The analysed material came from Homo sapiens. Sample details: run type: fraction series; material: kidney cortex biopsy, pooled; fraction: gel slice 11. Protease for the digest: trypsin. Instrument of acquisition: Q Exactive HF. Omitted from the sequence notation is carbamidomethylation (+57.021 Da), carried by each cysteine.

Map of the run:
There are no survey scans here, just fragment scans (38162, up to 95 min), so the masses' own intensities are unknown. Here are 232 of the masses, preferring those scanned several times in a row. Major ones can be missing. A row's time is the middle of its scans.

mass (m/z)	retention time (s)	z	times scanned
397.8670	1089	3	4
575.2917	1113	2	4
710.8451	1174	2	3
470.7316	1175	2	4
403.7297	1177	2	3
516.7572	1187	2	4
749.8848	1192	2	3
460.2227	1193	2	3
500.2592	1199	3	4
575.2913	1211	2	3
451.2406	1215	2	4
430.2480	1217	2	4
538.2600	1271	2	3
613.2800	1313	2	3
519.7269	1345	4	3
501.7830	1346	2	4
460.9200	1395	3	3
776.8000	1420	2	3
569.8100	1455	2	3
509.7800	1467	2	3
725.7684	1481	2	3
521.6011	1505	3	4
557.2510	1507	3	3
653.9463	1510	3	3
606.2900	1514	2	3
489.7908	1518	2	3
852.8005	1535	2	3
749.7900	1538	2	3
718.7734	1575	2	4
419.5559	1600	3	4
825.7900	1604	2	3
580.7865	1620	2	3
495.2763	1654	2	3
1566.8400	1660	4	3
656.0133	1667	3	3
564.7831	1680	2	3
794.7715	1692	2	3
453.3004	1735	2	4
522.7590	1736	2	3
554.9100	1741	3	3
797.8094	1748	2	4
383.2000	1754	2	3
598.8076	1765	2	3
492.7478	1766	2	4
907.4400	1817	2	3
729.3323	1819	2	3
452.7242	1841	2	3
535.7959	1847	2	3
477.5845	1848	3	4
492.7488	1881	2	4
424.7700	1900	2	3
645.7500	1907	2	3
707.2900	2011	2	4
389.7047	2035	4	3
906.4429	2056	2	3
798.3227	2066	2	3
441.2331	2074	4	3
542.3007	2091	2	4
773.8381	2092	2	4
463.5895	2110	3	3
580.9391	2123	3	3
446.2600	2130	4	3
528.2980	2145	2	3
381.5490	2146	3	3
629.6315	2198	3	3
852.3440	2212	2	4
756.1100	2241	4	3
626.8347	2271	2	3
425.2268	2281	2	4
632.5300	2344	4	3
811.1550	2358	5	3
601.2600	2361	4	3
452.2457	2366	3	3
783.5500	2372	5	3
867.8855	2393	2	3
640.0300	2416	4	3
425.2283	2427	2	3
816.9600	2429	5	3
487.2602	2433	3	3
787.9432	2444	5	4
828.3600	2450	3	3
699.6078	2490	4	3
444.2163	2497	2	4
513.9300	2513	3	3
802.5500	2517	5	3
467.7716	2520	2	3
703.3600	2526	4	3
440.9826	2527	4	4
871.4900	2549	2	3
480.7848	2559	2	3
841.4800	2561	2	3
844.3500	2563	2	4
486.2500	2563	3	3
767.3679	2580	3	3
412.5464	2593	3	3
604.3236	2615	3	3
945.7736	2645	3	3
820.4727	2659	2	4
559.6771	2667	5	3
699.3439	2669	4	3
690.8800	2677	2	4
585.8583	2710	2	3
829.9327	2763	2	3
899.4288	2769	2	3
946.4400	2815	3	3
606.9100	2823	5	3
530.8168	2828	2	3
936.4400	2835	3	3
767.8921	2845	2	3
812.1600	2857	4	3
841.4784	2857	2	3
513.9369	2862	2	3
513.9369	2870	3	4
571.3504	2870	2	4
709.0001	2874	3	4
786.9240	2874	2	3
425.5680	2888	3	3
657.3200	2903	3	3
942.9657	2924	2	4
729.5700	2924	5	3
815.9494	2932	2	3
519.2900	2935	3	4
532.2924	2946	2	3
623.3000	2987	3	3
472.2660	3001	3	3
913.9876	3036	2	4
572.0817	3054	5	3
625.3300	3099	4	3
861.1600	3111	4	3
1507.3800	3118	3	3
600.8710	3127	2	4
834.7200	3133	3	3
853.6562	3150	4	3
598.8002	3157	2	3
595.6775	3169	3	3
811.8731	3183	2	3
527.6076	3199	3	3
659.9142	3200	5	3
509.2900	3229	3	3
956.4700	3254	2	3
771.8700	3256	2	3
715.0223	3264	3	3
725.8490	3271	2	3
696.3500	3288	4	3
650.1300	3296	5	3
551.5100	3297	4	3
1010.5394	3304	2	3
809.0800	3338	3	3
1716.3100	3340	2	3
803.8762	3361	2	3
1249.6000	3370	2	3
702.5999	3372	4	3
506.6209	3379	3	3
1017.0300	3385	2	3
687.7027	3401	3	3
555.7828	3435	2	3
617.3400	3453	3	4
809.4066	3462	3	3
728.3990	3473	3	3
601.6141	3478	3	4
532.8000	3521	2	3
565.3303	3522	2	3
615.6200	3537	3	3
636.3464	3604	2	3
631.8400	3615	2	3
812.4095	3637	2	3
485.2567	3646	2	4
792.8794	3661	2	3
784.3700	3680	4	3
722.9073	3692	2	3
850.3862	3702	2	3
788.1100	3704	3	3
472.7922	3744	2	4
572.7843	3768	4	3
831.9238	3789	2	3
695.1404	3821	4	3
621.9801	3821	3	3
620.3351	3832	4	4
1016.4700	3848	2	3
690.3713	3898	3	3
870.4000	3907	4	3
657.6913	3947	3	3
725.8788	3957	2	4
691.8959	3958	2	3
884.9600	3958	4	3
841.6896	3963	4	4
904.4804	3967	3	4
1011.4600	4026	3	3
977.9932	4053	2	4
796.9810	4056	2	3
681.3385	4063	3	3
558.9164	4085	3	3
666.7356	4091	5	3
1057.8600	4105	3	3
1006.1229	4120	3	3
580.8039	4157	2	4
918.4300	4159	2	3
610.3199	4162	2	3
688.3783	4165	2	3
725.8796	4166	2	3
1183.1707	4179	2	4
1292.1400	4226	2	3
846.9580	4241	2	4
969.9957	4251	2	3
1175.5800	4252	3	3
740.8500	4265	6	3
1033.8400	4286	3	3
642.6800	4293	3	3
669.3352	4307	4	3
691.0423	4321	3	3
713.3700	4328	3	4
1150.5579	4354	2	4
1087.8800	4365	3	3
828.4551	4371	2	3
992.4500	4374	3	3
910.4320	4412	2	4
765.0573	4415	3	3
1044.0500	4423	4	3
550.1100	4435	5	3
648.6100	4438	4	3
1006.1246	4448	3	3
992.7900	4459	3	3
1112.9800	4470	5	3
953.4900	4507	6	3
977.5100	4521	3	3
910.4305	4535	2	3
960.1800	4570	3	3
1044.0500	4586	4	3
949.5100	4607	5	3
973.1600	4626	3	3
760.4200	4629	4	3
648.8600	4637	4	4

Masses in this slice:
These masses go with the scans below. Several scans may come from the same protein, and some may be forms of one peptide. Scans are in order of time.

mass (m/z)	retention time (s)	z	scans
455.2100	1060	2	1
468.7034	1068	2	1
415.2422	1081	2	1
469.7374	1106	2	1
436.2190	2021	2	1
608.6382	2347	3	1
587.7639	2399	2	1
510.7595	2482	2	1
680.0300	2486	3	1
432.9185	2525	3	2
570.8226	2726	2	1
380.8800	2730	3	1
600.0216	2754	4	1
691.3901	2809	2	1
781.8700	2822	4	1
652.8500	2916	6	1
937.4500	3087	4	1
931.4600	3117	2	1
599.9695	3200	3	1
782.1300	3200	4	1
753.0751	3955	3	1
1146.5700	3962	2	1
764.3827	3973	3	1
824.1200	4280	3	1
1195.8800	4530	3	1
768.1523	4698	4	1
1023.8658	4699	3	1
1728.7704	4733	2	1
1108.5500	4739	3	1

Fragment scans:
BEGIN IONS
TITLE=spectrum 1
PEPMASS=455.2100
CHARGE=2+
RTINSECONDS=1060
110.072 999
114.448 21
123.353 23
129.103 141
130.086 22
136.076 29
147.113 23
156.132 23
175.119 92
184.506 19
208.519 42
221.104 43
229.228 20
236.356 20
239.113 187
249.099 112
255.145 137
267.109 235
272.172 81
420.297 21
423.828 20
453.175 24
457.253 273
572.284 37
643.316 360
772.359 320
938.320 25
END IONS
Assignments:
* 110.07 = Imm-H
* 643.32 = y6
* 772.36 = y7
* 457.25 = y4
* 267.11 = b2
* 239.11 = a2
* 255.15 = y2-NH3
* 249.10 = b2-H2O
* 175.12 = y1
* 272.17 = y2
* 572.28 = y5
* 453.18 = b4
Top hit: HEADANPR - 90%
From: MAGUK p55 subfamily member 7 (MPP7, Q5T2T1)

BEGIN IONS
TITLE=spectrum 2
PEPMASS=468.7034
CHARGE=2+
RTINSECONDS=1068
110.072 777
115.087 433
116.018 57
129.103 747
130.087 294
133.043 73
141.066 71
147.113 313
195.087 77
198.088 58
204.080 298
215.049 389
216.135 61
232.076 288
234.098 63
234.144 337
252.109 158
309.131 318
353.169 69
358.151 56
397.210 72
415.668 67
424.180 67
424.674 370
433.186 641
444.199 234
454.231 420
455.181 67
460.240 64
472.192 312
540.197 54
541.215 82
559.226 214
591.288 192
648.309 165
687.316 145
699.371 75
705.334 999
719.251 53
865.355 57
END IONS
Assignments:
* 705.33 = y7
* 110.07 = Imm-H
* 129.10 = y1-H2O
* 433.19 = y8++
* 454.23 = y4
* 424.67 = y8-NH3++
* 234.14 = y2
* 309.13 = int. GGHG
* 147.11 = y1
* 204.08 = a2
* 130.09 = y1-NH3
* 232.08 = b2
* 591.29 = y5
* 648.31 = y6
* 252.11 = int. GGH
* 687.32 = y7-H2O
* 195.09 = int. GH
* 133.04 = Imm-C(cam)
* 397.21 = y3
* 353.17 = y7++
* 424.18 = y8-H2O++
* 216.14 = y2-H2O
* 865.36 = y8
* 358.15 = int. HGY
* 540.20 = b6
Top hit: ACGGHGYSK - 99%
From: Peroxisomal acyl-coenzyme A oxidase 2 (ACOX2, Q99424)

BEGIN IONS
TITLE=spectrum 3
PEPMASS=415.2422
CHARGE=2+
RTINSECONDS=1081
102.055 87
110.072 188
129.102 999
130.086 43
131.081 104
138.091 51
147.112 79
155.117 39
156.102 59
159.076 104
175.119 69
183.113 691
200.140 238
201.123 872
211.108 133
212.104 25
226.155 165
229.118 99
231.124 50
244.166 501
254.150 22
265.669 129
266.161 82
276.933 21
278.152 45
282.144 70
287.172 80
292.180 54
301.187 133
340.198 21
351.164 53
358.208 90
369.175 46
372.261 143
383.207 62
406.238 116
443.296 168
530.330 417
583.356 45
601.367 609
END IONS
Assignments:
* 129.10 = y1-H2O
* 201.12 = a2
* 601.37 = y6
* 244.17 = y2
* 530.33 = y5
* 200.14 = int. AK
* 443.30 = y4
* 226.16 = y2-H2O
* 372.26 = y3
* 211.11 = b2-H2O
* 301.19 = y6++
* 265.67 = y5++
* 406.24 = precursor-H2O++
* 159.08 = int. AS
* 131.08 = int. AS-CO
* 229.12 = b2
* 358.21 = int. ASAK
* 102.06 = a1
* 287.17 = int. SAK
* 147.11 = y1
* 282.14 = b3-H2O
* 292.18 = y6-H2O++
* 369.18 = b4-H2O
* 583.36 = y6-H2O
* 130.09 = y1-NH3
Top hit: EVASAKPK - 99%
From: Deoxynucleoside triphosphate triphosphohydrolase SAMHD1 (SAMHD1, Q9Y3Z3)

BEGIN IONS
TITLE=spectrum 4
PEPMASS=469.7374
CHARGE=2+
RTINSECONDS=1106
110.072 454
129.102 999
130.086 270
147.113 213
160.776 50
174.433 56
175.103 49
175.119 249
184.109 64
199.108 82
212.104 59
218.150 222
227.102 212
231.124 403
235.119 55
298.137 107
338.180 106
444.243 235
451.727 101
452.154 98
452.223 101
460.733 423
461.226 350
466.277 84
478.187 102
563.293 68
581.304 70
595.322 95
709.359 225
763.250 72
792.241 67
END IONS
Assignments:
* 460.73 = precursor-H2O++
* 461.23 = precursor-NH3++
* 175.12 = y1
* 709.36 = y5
* 338.18 = y2
* 595.32 = y4
* 466.28 = y3
* 212.10 = b2-H2O
Top hit: QTNEKYR - 99%
From: MAGUK p55 subfamily member 7 (MPP7, Q5T2T1)

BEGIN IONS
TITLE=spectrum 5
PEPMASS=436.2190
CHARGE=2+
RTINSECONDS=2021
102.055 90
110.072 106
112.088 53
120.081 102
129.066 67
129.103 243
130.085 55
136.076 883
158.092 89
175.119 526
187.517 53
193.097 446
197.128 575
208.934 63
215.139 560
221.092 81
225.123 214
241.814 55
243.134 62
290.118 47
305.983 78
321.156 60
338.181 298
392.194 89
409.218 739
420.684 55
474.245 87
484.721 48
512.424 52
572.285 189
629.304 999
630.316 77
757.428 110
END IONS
Assignments:
* 629.30 = y5
* 136.08 = Imm-Y
* 409.22 = y3
* 215.14 = a2
* 175.12 = y1
* 193.10 = int. GY-CO
* 338.18 = y2
* 225.12 = b2-H2O
* 572.29 = y4
* 102.06 = a1
* 158.09 = y1-NH3
* 392.19 = y3-NH3
* 221.09 = int. GY
* 243.13 = b2
* 321.16 = y2-NH3
* 112.09 = Imm-R-NH3
Top hit: ELGYAYR - 99%
From: Peroxisomal acyl-coenzyme A oxidase 2 (ACOX2, Q99424)

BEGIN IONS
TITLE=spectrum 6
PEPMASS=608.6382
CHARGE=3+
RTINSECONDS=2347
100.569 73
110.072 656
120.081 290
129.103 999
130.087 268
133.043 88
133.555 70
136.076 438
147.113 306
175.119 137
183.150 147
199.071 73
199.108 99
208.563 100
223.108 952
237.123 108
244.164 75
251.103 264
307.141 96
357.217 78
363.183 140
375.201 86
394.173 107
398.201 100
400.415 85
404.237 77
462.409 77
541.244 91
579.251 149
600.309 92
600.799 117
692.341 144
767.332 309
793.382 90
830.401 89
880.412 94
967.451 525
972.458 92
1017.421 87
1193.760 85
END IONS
Assignments:
* 129.10 = y1-H2O
* 110.07 = Imm-H
* 136.08 = Imm-Y
* 767.33 = y6
* 147.11 = y1
* 120.08 = Imm-F
* 130.09 = y1-NH3
* 394.17 = y3
* 307.14 = y2
* 541.24 = y4
* 830.40 = b14-H2O++
* 133.04 = Imm-C(cam)
* 1017.42 = y8
* 357.22 = b3
* 404.24 = b7++
Top hit: KVESIIHSYPEFSCK - 99%
From: Peroxisomal acyl-coenzyme A oxidase 2 (ACOX2, Q99424)

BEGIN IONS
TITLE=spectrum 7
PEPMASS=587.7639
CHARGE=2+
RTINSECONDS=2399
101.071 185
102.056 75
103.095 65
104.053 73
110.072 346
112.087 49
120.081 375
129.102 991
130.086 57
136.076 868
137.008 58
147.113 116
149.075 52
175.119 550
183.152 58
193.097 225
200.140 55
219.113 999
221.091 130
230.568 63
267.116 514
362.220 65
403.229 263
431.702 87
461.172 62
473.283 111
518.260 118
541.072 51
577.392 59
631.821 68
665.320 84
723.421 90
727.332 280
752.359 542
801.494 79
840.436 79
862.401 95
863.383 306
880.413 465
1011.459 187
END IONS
Assignments:
* 136.08 = Imm-Y
* 175.12 = y1
* 752.36 = y6
* 267.12 = a2
* 880.41 = y7
* 120.08 = Imm-F
* 863.38 = y7-NH3
* 403.23 = y3
* 1011.46 = y8
* 101.07 = Imm-Q
* 518.26 = y4
* 862.40 = y7-H2O
* 431.70 = y7-H2O++
* 665.32 = y5
* 102.06 = Imm-E
* 104.05 = Imm-M
* 112.09 = Imm-R-NH3
Top hit: YMQSFDVER - 99%
From: Peroxisomal acyl-coenzyme A oxidase 2 (ACOX2, Q99424)

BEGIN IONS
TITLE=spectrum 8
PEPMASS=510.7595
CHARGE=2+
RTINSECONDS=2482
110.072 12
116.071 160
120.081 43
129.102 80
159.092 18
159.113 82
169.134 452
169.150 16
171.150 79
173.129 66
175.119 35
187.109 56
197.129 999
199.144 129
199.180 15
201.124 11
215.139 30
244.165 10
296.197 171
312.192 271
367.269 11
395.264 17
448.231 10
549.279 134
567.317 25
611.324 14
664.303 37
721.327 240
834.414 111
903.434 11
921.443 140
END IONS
Assignments:
* 721.33 = y6
* 921.44 = y8
* 549.28 = y4
* 834.41 = y7
* 159.11 = a2
* 187.11 = b2
* 664.30 = y5
* 175.12 = y1
* 159.09 = Imm-W
* 903.43 = y8-H2O
* 448.23 = y3
Top hit: VSLGDTWSR - 99%
From: Peroxisomal acyl-coenzyme A oxidase 2 (ACOX2, Q99424)

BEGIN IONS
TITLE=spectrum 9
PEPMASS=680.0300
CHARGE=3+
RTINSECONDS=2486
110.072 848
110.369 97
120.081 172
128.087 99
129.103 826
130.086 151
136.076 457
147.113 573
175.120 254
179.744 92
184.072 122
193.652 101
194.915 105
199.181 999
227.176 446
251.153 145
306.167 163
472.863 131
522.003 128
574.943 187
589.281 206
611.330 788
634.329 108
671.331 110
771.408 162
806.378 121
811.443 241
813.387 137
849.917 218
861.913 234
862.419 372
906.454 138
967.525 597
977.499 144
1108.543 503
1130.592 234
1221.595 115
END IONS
Assignments:
* 199.18 = a2
* 110.07 = Imm-H
* 611.33 = y5
* 967.53 = y9
* 136.08 = Imm-Y
* 227.18 = b2
* 175.12 = y1
* 811.44 = y7
* 1130.59 = y10
* 849.92 = y15++
* 306.17 = y5++
* 906.45 = y16++
* 634.33 = y11++
Top hit: LLISDTQHYGVTVPHTTR - 90%
From: MAGUK p55 subfamily member 7 (MPP7, Q5T2T1)

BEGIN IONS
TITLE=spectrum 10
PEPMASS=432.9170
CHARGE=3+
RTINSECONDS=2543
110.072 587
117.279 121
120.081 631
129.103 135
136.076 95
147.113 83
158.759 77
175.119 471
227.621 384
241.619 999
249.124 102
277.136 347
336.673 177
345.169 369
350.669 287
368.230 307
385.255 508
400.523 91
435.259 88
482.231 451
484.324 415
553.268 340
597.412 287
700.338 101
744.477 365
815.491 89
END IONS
Assignments:
* 241.62 = b4++
* 120.08 = Imm-F
* 110.07 = Imm-H
* 385.26 = y3
* 175.12 = y1
* 482.23 = b4
* 484.32 = y4
* 345.17 = b3
* 744.48 = y6
* 277.14 = b5++
* 553.27 = b5
* 368.23 = y3-NH3
* 350.67 = b6++
* 597.41 = y5
* 700.34 = b6
Top hit: RGMHAFIVPIR - 99%
From: Peroxisomal acyl-coenzyme A oxidase 2 (ACOX2, Q99424)

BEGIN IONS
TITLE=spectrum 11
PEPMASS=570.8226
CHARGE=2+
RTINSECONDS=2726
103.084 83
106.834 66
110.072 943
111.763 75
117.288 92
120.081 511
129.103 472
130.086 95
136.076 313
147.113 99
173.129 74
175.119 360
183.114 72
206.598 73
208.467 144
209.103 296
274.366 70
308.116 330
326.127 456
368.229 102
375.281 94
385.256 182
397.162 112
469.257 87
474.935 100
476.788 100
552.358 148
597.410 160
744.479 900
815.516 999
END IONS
Relative to scan 10, the neutral mass is about 156.10 Da lighter. The peaks in common include scan 10's y1, y3, y5 and y6. Moved by the same mass: scan 10's b4 to 326.13 (b3 here), b5 to 397.16 (b4 here).
Assignments:
* 815.52 = y7
* 110.07 = Imm-H
* 744.48 = y6
* 120.08 = Imm-F
* 326.13 = b3
* 175.12 = y1
* 308.12 = b3-H2O
* 209.10 = int. HA
* 385.26 = y3
* 597.41 = y5
* 397.16 = b4
* 368.23 = y3-NH3
* 476.79 = y8++
* 469.26 = int. HAFI
Top hit: GMHAFIVPIR - 99%
From: Peroxisomal acyl-coenzyme A oxidase 2 (ACOX2, Q99424)

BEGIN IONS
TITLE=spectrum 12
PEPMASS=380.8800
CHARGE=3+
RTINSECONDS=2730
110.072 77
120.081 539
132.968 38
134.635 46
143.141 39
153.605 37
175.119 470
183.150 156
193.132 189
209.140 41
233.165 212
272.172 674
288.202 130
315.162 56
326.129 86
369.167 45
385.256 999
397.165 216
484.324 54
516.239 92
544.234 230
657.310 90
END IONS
The same neutral mass as scan 11, in a different charge state and at about the same time. Shared peaks include that scan's b3, b4, y1 and y3.
Assignments:
* 385.26 = y3
* 120.08 = Imm-F
* 175.12 = y1
* 544.23 = b5
* 397.17 = b4
* 193.13 = y3++
* 288.20 = y2
* 516.24 = a5
* 326.13 = b3
* 110.07 = Imm-H
* 484.32 = y4
Top hit: GMHAFIVPIR - 90%
From: Peroxisomal acyl-coenzyme A oxidase 2 (ACOX2, Q99424)

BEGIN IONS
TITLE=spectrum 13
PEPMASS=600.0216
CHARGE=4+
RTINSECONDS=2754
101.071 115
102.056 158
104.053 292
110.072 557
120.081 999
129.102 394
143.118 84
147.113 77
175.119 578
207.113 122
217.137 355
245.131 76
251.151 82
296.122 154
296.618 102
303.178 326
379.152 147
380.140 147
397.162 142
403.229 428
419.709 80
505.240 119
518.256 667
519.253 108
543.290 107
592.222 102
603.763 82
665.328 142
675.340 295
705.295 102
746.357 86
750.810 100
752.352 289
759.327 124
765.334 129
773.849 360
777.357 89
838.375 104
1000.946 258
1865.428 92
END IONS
Against scan 7, the neutral mass is about 1222.54 Da heavier. The peaks in common include scan 7's y1, y3, y4, y5 and y6.
Assignments:
* 120.08 = Imm-F
* 518.26 = y4
* 175.12 = y1
* 110.07 = Imm-H
* 403.23 = y3
* 773.85 = y12++
* 104.05 = Imm-M
* 752.35 = y6
* 1000.95 = y16++
* 102.06 = Imm-E
* 296.12 = b5-H2O++
* 379.15 = b3-H2O
* 380.14 = b3-NH3
* 665.33 = y5
* 397.16 = b3
* 765.33 = y12-NH3++
* 759.33 = b12++
* 101.07 = a1
* 838.38 = y13++
* 296.62 = b5-NH3++
* 705.30 = b6-NH3
* 592.22 = b5-NH3
* 750.81 = b12-NH3++
* 603.76 = b10-NH3++
Top hit: QMHPDIESERYMQSFDVER - 99%
From: Peroxisomal acyl-coenzyme A oxidase 2 (ACOX2, Q99424)

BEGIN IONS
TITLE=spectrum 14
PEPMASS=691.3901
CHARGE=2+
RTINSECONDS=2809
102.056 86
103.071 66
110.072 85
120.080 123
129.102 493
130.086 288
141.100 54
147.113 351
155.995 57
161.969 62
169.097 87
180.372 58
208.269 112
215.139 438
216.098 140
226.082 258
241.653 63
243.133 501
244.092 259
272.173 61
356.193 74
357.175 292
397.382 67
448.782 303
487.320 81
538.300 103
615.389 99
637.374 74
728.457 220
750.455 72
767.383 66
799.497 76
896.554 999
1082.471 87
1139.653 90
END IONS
Assignments:
* 896.55 = y8
* 243.13 = b2
* 129.10 = y1-H2O
* 215.14 = a2
* 147.11 = y1
* 448.78 = y8++
* 357.18 = b3
* 130.09 = y1-NH3
* 244.09 = int. EN
* 226.08 = int. EN-H2O
* 728.46 = y6
* 216.10 = int. EN-CO
* 538.30 = int. PAIQQ
* 615.39 = y5
* 1139.65 = y10
* 169.10 = int. PA
* 102.06 = Imm-E
* 487.32 = y4
* 799.50 = y7
* 356.19 = int. QQV
* 767.38 = b7
Top hit: LENEPAIQQVLK - 99%
From: Peroxisomal acyl-coenzyme A oxidase 2 (ACOX2, Q99424)

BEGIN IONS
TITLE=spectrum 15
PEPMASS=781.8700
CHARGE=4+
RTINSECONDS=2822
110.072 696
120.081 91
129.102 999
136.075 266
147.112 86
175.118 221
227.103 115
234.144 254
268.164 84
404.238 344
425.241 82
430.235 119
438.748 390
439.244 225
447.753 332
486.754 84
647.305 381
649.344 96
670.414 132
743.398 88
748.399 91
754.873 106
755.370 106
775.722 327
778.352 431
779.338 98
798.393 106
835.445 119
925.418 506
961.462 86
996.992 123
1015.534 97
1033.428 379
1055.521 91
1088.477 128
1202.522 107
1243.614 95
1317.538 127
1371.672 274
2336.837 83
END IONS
Assignments:
* 110.07 = Imm-H
* 925.42 = y7
* 778.35 = y6
* 438.75 = b8-H2O++
* 647.31 = y5
* 1033.43 = y16++
* 404.24 = b7++
* 447.75 = b8++
* 136.08 = Imm-Y
* 439.24 = b8-NH3++
* 175.12 = y1
* 670.41 = b6
* 1088.48 = y8
* 1317.54 = y10
* 227.10 = int. PE
* 1202.52 = y9
* 120.08 = Imm-F
Top hit: KVESIIHSYPEFSCKDNYFMTQNER at M+2 - 90%
From: Peroxisomal acyl-coenzyme A oxidase 2 (ACOX2, Q99424)

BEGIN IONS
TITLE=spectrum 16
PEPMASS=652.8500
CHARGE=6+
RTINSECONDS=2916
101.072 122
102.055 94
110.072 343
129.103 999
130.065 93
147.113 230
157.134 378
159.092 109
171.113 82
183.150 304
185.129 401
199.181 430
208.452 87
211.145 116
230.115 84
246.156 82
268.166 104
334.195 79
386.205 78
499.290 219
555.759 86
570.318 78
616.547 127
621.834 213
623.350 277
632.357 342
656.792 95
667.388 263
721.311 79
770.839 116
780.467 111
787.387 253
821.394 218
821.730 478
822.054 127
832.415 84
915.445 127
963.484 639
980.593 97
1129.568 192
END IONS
Assignments:
* 129.10 = y1-H2O
* 199.18 = a2
* 110.07 = Imm-H
* 632.36 = b11++
* 623.35 = b11-H2O++
* 667.39 = y6
* 147.11 = y1
* 101.07 = Imm-Q
* 780.47 = y7
* 159.09 = Imm-W
* 980.59 = y9
* 102.06 = Imm-E
* 334.20 = y6++
Top hit: LIKDSVQHLQTLTQSGADQHEAWNQTTVIHLQAAK at M+2 - 50% / LIKDSVQHLQTLTQSGADQHEAWN[+0.9840]QTTVIHLQAAK at M+1 - 5%
A deamidated peptide is hard to tell from a heavier isotope of the unmodified one.
From: Peroxisomal acyl-coenzyme A oxidase 2 (ACOX2, Q99424), if the peptide is right

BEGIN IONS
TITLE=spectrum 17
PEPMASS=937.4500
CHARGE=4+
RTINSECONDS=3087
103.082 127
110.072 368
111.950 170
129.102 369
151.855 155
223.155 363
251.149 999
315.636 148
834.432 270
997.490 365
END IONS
Assignments:
* 251.15 = b2
* 110.07 = Imm-H
* 997.49 = y9
* 223.16 = a2
* 834.43 = y8
Top hit: HLFETDVQNNKFIEYGEYKNNYYGTSIDSVR at M+3 - 40% / HLFETDVQNNKFIEYGEYKN[+0.9840]NYYGTSIDSVR at M+2 - 5%
A deamidated peptide is hard to tell from a heavier isotope of the unmodified one.
From: MAGUK p55 subfamily member 7 (MPP7, Q5T2T1), if the peptide is right

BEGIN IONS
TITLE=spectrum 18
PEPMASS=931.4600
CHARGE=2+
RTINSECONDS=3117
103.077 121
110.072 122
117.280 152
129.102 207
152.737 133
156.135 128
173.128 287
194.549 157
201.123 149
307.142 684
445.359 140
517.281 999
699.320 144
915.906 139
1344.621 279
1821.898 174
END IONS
Assignments:
* 517.28 = y4
* 307.14 = y2
* 173.13 = a2
* 1344.62 = b12
* 129.10 = y1-H2O
* 201.12 = b2
Top hit: SLGSEEQIAKWDPLCK at M+1 - 60%
From: Peroxisomal acyl-coenzyme A oxidase 2 (ACOX2, Q99424), if the peptide is right

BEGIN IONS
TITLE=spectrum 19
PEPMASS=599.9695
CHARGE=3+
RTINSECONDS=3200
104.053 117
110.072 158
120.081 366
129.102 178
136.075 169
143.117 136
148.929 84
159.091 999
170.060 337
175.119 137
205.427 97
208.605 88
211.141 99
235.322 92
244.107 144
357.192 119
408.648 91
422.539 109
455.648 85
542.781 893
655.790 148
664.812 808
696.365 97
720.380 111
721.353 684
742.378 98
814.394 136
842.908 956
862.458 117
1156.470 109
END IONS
Assignments:
* 159.09 = Imm-W
* 842.91 = y14++
* 542.78 = y9++
* 664.81 = y11++
* 721.35 = y12++
* 136.08 = Imm-Y
* 244.11 = int. GW
* 175.12 = y1
* 814.39 = y13++
* 143.12 = a2
* 357.19 = b3
* 742.38 = y6
Top hit: LGWLEDGRELGYAYR - 99%
From: Peroxisomal acyl-coenzyme A oxidase 2 (ACOX2, Q99424)

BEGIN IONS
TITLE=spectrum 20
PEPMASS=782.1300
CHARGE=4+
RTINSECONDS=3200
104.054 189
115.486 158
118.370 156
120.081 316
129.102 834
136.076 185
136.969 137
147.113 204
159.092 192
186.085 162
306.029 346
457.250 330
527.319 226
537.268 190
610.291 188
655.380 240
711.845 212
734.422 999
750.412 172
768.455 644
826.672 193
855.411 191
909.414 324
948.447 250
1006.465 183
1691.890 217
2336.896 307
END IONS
Assignments:
* 768.46 = b7
* 457.25 = y4
* 909.41 = y8
* 948.45 = y16++
* 655.38 = b6
* 527.32 = b5
* 711.85 = y12++
* 159.09 = Imm-W
* 855.41 = y14++
* 104.05 = Imm-M
* 610.29 = y11-NH3++
Top hit: KGDILQIMSQDDATWWQAKHEADANPR at M+1 - 85%
From: MAGUK p55 subfamily member 7 (MPP7, Q5T2T1)

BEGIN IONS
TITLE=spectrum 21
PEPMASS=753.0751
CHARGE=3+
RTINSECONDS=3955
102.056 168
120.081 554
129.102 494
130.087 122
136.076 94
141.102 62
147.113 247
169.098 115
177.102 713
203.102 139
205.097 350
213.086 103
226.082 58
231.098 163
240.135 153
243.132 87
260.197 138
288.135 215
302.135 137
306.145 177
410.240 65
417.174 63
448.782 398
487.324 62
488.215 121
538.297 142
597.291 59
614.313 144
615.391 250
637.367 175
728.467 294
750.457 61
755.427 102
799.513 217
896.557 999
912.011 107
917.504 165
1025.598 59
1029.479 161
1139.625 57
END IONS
Relative to scan 14, the neutral mass is about 875.44 Da heavier. Recurring here: scan 14's y1, y4, y6, y8 and y8++.
Assignments:
* 896.56 = y8
* 177.10 = a2
* 120.08 = Imm-F
* 129.10 = y1-H2O
* 448.78 = y8++
* 205.10 = b2
* 728.47 = y6
* 147.11 = y1
* 288.14 = b3-H2O
* 306.15 = b3
* 637.37 = int. PAIQQV
* 102.06 = Imm-E
* 231.10 = int. TE
* 538.30 = int. PAIQQ
* 203.10 = int. TE-CO
* 260.20 = y2
* 302.14 = int. TEA
* 130.09 = y1-NH3
* 488.22 = b5-H2O
* 169.10 = int. PA
* 912.01 = y16++
* 213.09 = int. TE-H2O
* 243.13 = int. LE
* 410.24 = int. PAIQ
* 417.17 = b4-H2O
* 141.10 = int. PA-CO
* 487.32 = y4
* 1025.60 = y9
Top hit: GFTEALEKLENEPAIQQVLK - 99%
From: Peroxisomal acyl-coenzyme A oxidase 2 (ACOX2, Q99424)

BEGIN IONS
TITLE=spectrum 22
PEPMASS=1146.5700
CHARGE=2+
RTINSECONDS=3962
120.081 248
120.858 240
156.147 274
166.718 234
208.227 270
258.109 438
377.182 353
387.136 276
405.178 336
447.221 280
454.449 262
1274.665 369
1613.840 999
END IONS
Assignments:
* 1613.84 = y14
* 258.11 = b3
* 1274.67 = y11
* 377.18 = a4
* 405.18 = b4
* 447.22 = int. ADFL
* 387.14 = int. CPE
* 120.08 = Imm-F
Top hit: AADFLCPELYTTAWAHVAVR at M+1 - 60%
From: Peroxisomal acyl-coenzyme A oxidase 2 (ACOX2, Q99424), if the peptide is right

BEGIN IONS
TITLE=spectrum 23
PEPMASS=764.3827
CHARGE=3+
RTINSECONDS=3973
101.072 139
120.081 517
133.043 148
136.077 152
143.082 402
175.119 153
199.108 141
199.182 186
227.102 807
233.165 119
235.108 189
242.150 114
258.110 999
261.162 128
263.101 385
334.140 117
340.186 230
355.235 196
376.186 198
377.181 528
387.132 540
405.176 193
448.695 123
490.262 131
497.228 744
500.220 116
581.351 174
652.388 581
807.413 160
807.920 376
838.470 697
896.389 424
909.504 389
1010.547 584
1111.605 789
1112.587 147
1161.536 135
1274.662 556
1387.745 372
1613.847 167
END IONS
Assignments:
* 258.11 = b3
* 227.10 = int. PE
* 1111.61 = y10
* 838.47 = y7
* 1010.55 = y9
* 652.39 = y6
* 1274.66 = y11
* 387.13 = int. CPE
* 377.18 = a4
* 120.08 = Imm-F
* 143.08 = b2
* 909.50 = y8
* 263.10 = int. DF
* 1387.75 = y12
* 340.19 = int. PEL
* 376.19 = int. DFL
* 405.18 = b4
* 235.11 = int. DF-CO
* 581.35 = y5
* 1613.85 = y14
* 807.41 = y14++
* 175.12 = y1
* 136.08 = Imm-Y
* 133.04 = Imm-C(cam)
* 199.11 = int. PE-CO
* 261.16 = int. FL
* 233.17 = int. FL-CO
* 334.14 = int. ADF
* 500.22 = int. LCPE
Top hit: AADFLCPELYTTAWAHVAVR - 99%
From: Peroxisomal acyl-coenzyme A oxidase 2 (ACOX2, Q99424)

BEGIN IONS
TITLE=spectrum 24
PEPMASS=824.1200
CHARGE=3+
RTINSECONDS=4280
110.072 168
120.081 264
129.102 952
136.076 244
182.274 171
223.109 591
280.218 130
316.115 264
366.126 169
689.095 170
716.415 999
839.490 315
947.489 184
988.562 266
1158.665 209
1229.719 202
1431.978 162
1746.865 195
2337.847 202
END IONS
Assignments:
* 716.42 = y6
* 223.11 = a2
* 839.49 = y16++
* 988.56 = y9
* 316.12 = int. DEA
* 136.08 = Imm-Y
* 1158.67 = y11
* 1229.72 = y12
* 366.13 = b3
* 110.07 = Imm-H
Top hit: SYDEAILHLVVAGLGSKPLISMR at M+1 - 90%
From: Butyrophilin subfamily 2 member A1 (BTN2A1, Q7KYR7)

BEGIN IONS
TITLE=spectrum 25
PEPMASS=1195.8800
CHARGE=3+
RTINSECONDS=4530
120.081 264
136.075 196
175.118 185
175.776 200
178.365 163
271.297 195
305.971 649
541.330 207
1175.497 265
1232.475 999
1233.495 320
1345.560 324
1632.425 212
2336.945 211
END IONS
Assignments:
* 1233.50 = y10
* 120.08 = Imm-F
* 541.33 = b5
* 136.08 = Imm-Y
* 175.12 = y1
Top hit: KDAILLTDAFDFTDQCLNSALGCYDGN[+0.9840]VYER - 45% / KDAILLTDAFDFTDQCLNSALGCYDGNVYER at M+1 - 10%
A deamidated peptide is hard to tell from a heavier isotope of the unmodified one.
From: Peroxisomal acyl-coenzyme A oxidase 2 (ACOX2, Q99424), if the peptide is right

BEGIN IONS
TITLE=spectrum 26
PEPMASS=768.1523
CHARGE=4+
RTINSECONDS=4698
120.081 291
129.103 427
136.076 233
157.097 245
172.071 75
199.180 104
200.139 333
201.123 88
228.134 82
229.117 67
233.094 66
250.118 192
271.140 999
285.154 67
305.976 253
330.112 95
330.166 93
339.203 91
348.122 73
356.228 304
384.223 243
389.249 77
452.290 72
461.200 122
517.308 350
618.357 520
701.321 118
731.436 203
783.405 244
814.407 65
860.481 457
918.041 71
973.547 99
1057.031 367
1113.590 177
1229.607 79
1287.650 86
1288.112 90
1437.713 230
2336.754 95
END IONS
Assignments:
* 271.14 = b3
* 618.36 = y7
* 860.48 = y9
* 129.10 = a2
* 1057.03 = y20++
* 517.31 = y6
* 200.14 = int. KA
* 356.23 = a4
* 120.08 = Imm-F
* 157.10 = b2
* 783.41 = y15++
* 384.22 = b4
* 136.08 = Imm-Y
* 1437.71 = y14
* 731.44 = y8
* 1113.59 = y21++
* 330.11 = int. DTM-H2O
* 330.17 = int. IDT
* 201.12 = int. ID-CO
* 228.13 = int. NI
* 1229.61 = y23++
* 389.25 = y4
* 172.07 = int. GN
* 348.12 = int. DTM
* 229.12 = int. ID
* 285.15 = int. GNI
* 233.09 = int. TM
Top hit: VGNIIDTMITDAFLKADDYIEITGAGGKK - 90%
From: Deoxynucleoside triphosphate triphosphohydrolase SAMHD1 (SAMHD1, Q9Y3Z3)

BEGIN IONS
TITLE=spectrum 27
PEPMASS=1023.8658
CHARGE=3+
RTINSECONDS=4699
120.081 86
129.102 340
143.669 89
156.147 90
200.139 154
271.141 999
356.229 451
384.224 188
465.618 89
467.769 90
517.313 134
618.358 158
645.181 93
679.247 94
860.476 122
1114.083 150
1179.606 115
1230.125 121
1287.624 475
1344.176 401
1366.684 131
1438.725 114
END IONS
Same neutral mass as scan 26, at another charge and at about the same time. Recurring here: scan 26's b3, b4, y6 and y7.
Assignments:
* 271.14 = b3
* 356.23 = a4
* 129.10 = a2
* 384.22 = b4
* 618.36 = y7
* 200.14 = int. KA
* 517.31 = y6
* 1366.68 = y13
* 120.08 = Imm-F
Top hit: VGNIIDTMITDAFLKADDYIEITGAGGKK - 60%
From: Deoxynucleoside triphosphate triphosphohydrolase SAMHD1 (SAMHD1, Q9Y3Z3), if the peptide is right

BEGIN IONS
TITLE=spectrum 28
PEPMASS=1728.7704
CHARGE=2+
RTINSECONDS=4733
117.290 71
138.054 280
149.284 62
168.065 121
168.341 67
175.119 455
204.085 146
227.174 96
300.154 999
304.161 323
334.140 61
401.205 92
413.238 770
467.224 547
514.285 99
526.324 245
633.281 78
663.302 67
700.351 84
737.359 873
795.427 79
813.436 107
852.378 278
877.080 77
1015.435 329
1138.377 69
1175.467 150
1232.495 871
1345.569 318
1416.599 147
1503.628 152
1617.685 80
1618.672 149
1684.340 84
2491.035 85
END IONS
Assignments:
* 300.15 = b3
* 737.36 = y6
* 1232.50 = y10
* 413.24 = b4
* 467.22 = y3
* 175.12 = y1
* 1015.44 = y8
* 304.16 = y2
* 1345.57 = y11
* 852.38 = y7
* 526.32 = b5
* 1503.63 = y13
* 1175.47 = y9
* 1416.60 = y12
* 813.44 = b8
* 227.17 = int. IL
* 401.21 = int. LTDA
* 1617.69 = y14
* 795.43 = b8-H2O
* 663.30 = y5-NH3
* 334.14 = int. DAF
Top hit: DAILLTDAFDFTDQCLNSALGCYDGNVYER - 99%
From: Peroxisomal acyl-coenzyme A oxidase 2 (ACOX2, Q99424)

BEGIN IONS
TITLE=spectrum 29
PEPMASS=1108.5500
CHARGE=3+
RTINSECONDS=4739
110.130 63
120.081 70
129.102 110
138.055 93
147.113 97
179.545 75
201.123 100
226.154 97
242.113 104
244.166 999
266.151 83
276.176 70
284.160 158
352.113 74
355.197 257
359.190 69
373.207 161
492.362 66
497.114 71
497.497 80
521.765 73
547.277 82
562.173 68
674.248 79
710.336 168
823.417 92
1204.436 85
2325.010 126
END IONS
Assignments:
* 244.17 = y2
* 355.20 = b4-H2O
* 710.34 = y6
* 373.21 = b4
* 284.16 = b3-H2O
* 129.10 = y1-H2O
* 201.12 = b2
* 147.11 = y1
* 226.15 = y2-H2O
* 823.42 = y7
* 547.28 = y5
* 120.08 = Imm-F
* 359.19 = y3
Top hit: ISTAIDDMEAYTKLTDN[+0.9840]IFLEILYSTDPK at M+2 - 60% / ISTAIDDMEAYTKLTDNIFLEILYSTDPK at M+3 - 30%
A deamidated peptide is hard to tell from a heavier isotope of the unmodified one.
From: Deoxynucleoside triphosphate triphosphohydrolase SAMHD1 (SAMHD1, Q9Y3Z3)

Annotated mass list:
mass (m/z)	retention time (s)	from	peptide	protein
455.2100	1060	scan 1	HEADANPR	MPP7
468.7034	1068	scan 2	ACGGHGYSK	ACOX2
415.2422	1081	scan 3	EVASAKPK	SAMHD1
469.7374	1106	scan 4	QTNEKYR	MPP7
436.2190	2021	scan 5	ELGYAYR	ACOX2
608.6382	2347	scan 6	KVESIIHSYPEFSCK	ACOX2
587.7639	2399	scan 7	YMQSFDVER	ACOX2
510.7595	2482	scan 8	VSLGDTWSR	ACOX2
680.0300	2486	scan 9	LLISDTQHYGVTVPHTTR	MPP7
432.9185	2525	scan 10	RGMHAFIVPIR	ACOX2
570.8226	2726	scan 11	GMHAFIVPIR	ACOX2
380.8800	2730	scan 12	GMHAFIVPIR	ACOX2
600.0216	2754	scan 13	QMHPDIESERYMQSFDVER	ACOX2
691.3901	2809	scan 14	LENEPAIQQVLK	ACOX2
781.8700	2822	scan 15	KVESIIHSYPEFSCKDNYFMTQNER at M+2	ACOX2
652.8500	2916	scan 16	LIKDSVQHLQTLTQSGADQHEAWNQTTVIHLQAAK at M+2 (uncertain)	ACOX2, if the peptide is right
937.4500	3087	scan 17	HLFETDVQNNKFIEYGEYKNNYYGTSIDSVR at M+3 (only a guess)	MPP7, if the peptide is right
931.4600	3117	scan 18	SLGSEEQIAKWDPLCK at M+1 (uncertain)	ACOX2, if the peptide is right
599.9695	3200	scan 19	LGWLEDGRELGYAYR	ACOX2
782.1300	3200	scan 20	KGDILQIMSQDDATWWQAKHEADANPR at M+1	MPP7
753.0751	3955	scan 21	GFTEALEKLENEPAIQQVLK	ACOX2
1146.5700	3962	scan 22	AADFLCPELYTTAWAHVAVR at M+1 (uncertain)	ACOX2, if the peptide is right
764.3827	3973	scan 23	AADFLCPELYTTAWAHVAVR	ACOX2
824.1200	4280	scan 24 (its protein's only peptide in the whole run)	SYDEAILHLVVAGLGSKPLISMR at M+1	BTN2A1 (rests on one peptide)
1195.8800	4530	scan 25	KDAILLTDAFDFTDQCLNSALGCYDGN[+0.9840]VYER (only a guess)	ACOX2, if the peptide is right
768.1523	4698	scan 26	VGNIIDTMITDAFLKADDYIEITGAGGKK	SAMHD1
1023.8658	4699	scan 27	VGNIIDTMITDAFLKADDYIEITGAGGKK (uncertain)	SAMHD1, if the peptide is right
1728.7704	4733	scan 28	DAILLTDAFDFTDQCLNSALGCYDGNVYER	ACOX2
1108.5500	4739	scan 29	ISTAIDDMEAYTKLTDN[+0.9840]IFLEILYSTDPK at M+2 (uncertain)	SAMHD1

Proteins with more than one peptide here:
- Scans 1, 4, 9 and 20: 4 peptides of MAGUK p55 subfamily member 7 (MPP7, Q5T2T1). These scans cover residues 258-284, 363-369 and 388-405 of its 576 residues. Scan 17 may belong here too.
- Scans 2, 5, 6, 7, 8, 10, 11, 12, 13, 14, 15, 19, 21, 23 and 28: 14 peptides of Peroxisomal acyl-coenzyme A oxidase 2 (ACOX2, Q99424). These scans cover residues 8-35, 52-76, 94-108, 215-225, 411-419, 490-509, 554-573 and 619-648 of its 681 residues. Scans 16, 18, 22 and 25 may belong here too.
- Scans 3, 26 and 29: 3 peptides of Deoxynucleoside triphosphate triphosphohydrolase SAMHD1 (SAMHD1, Q9Y3Z3). These scans cover residues 378-406, 409-437 and 479-486 of its 626 residues. Scan 27 may belong here too.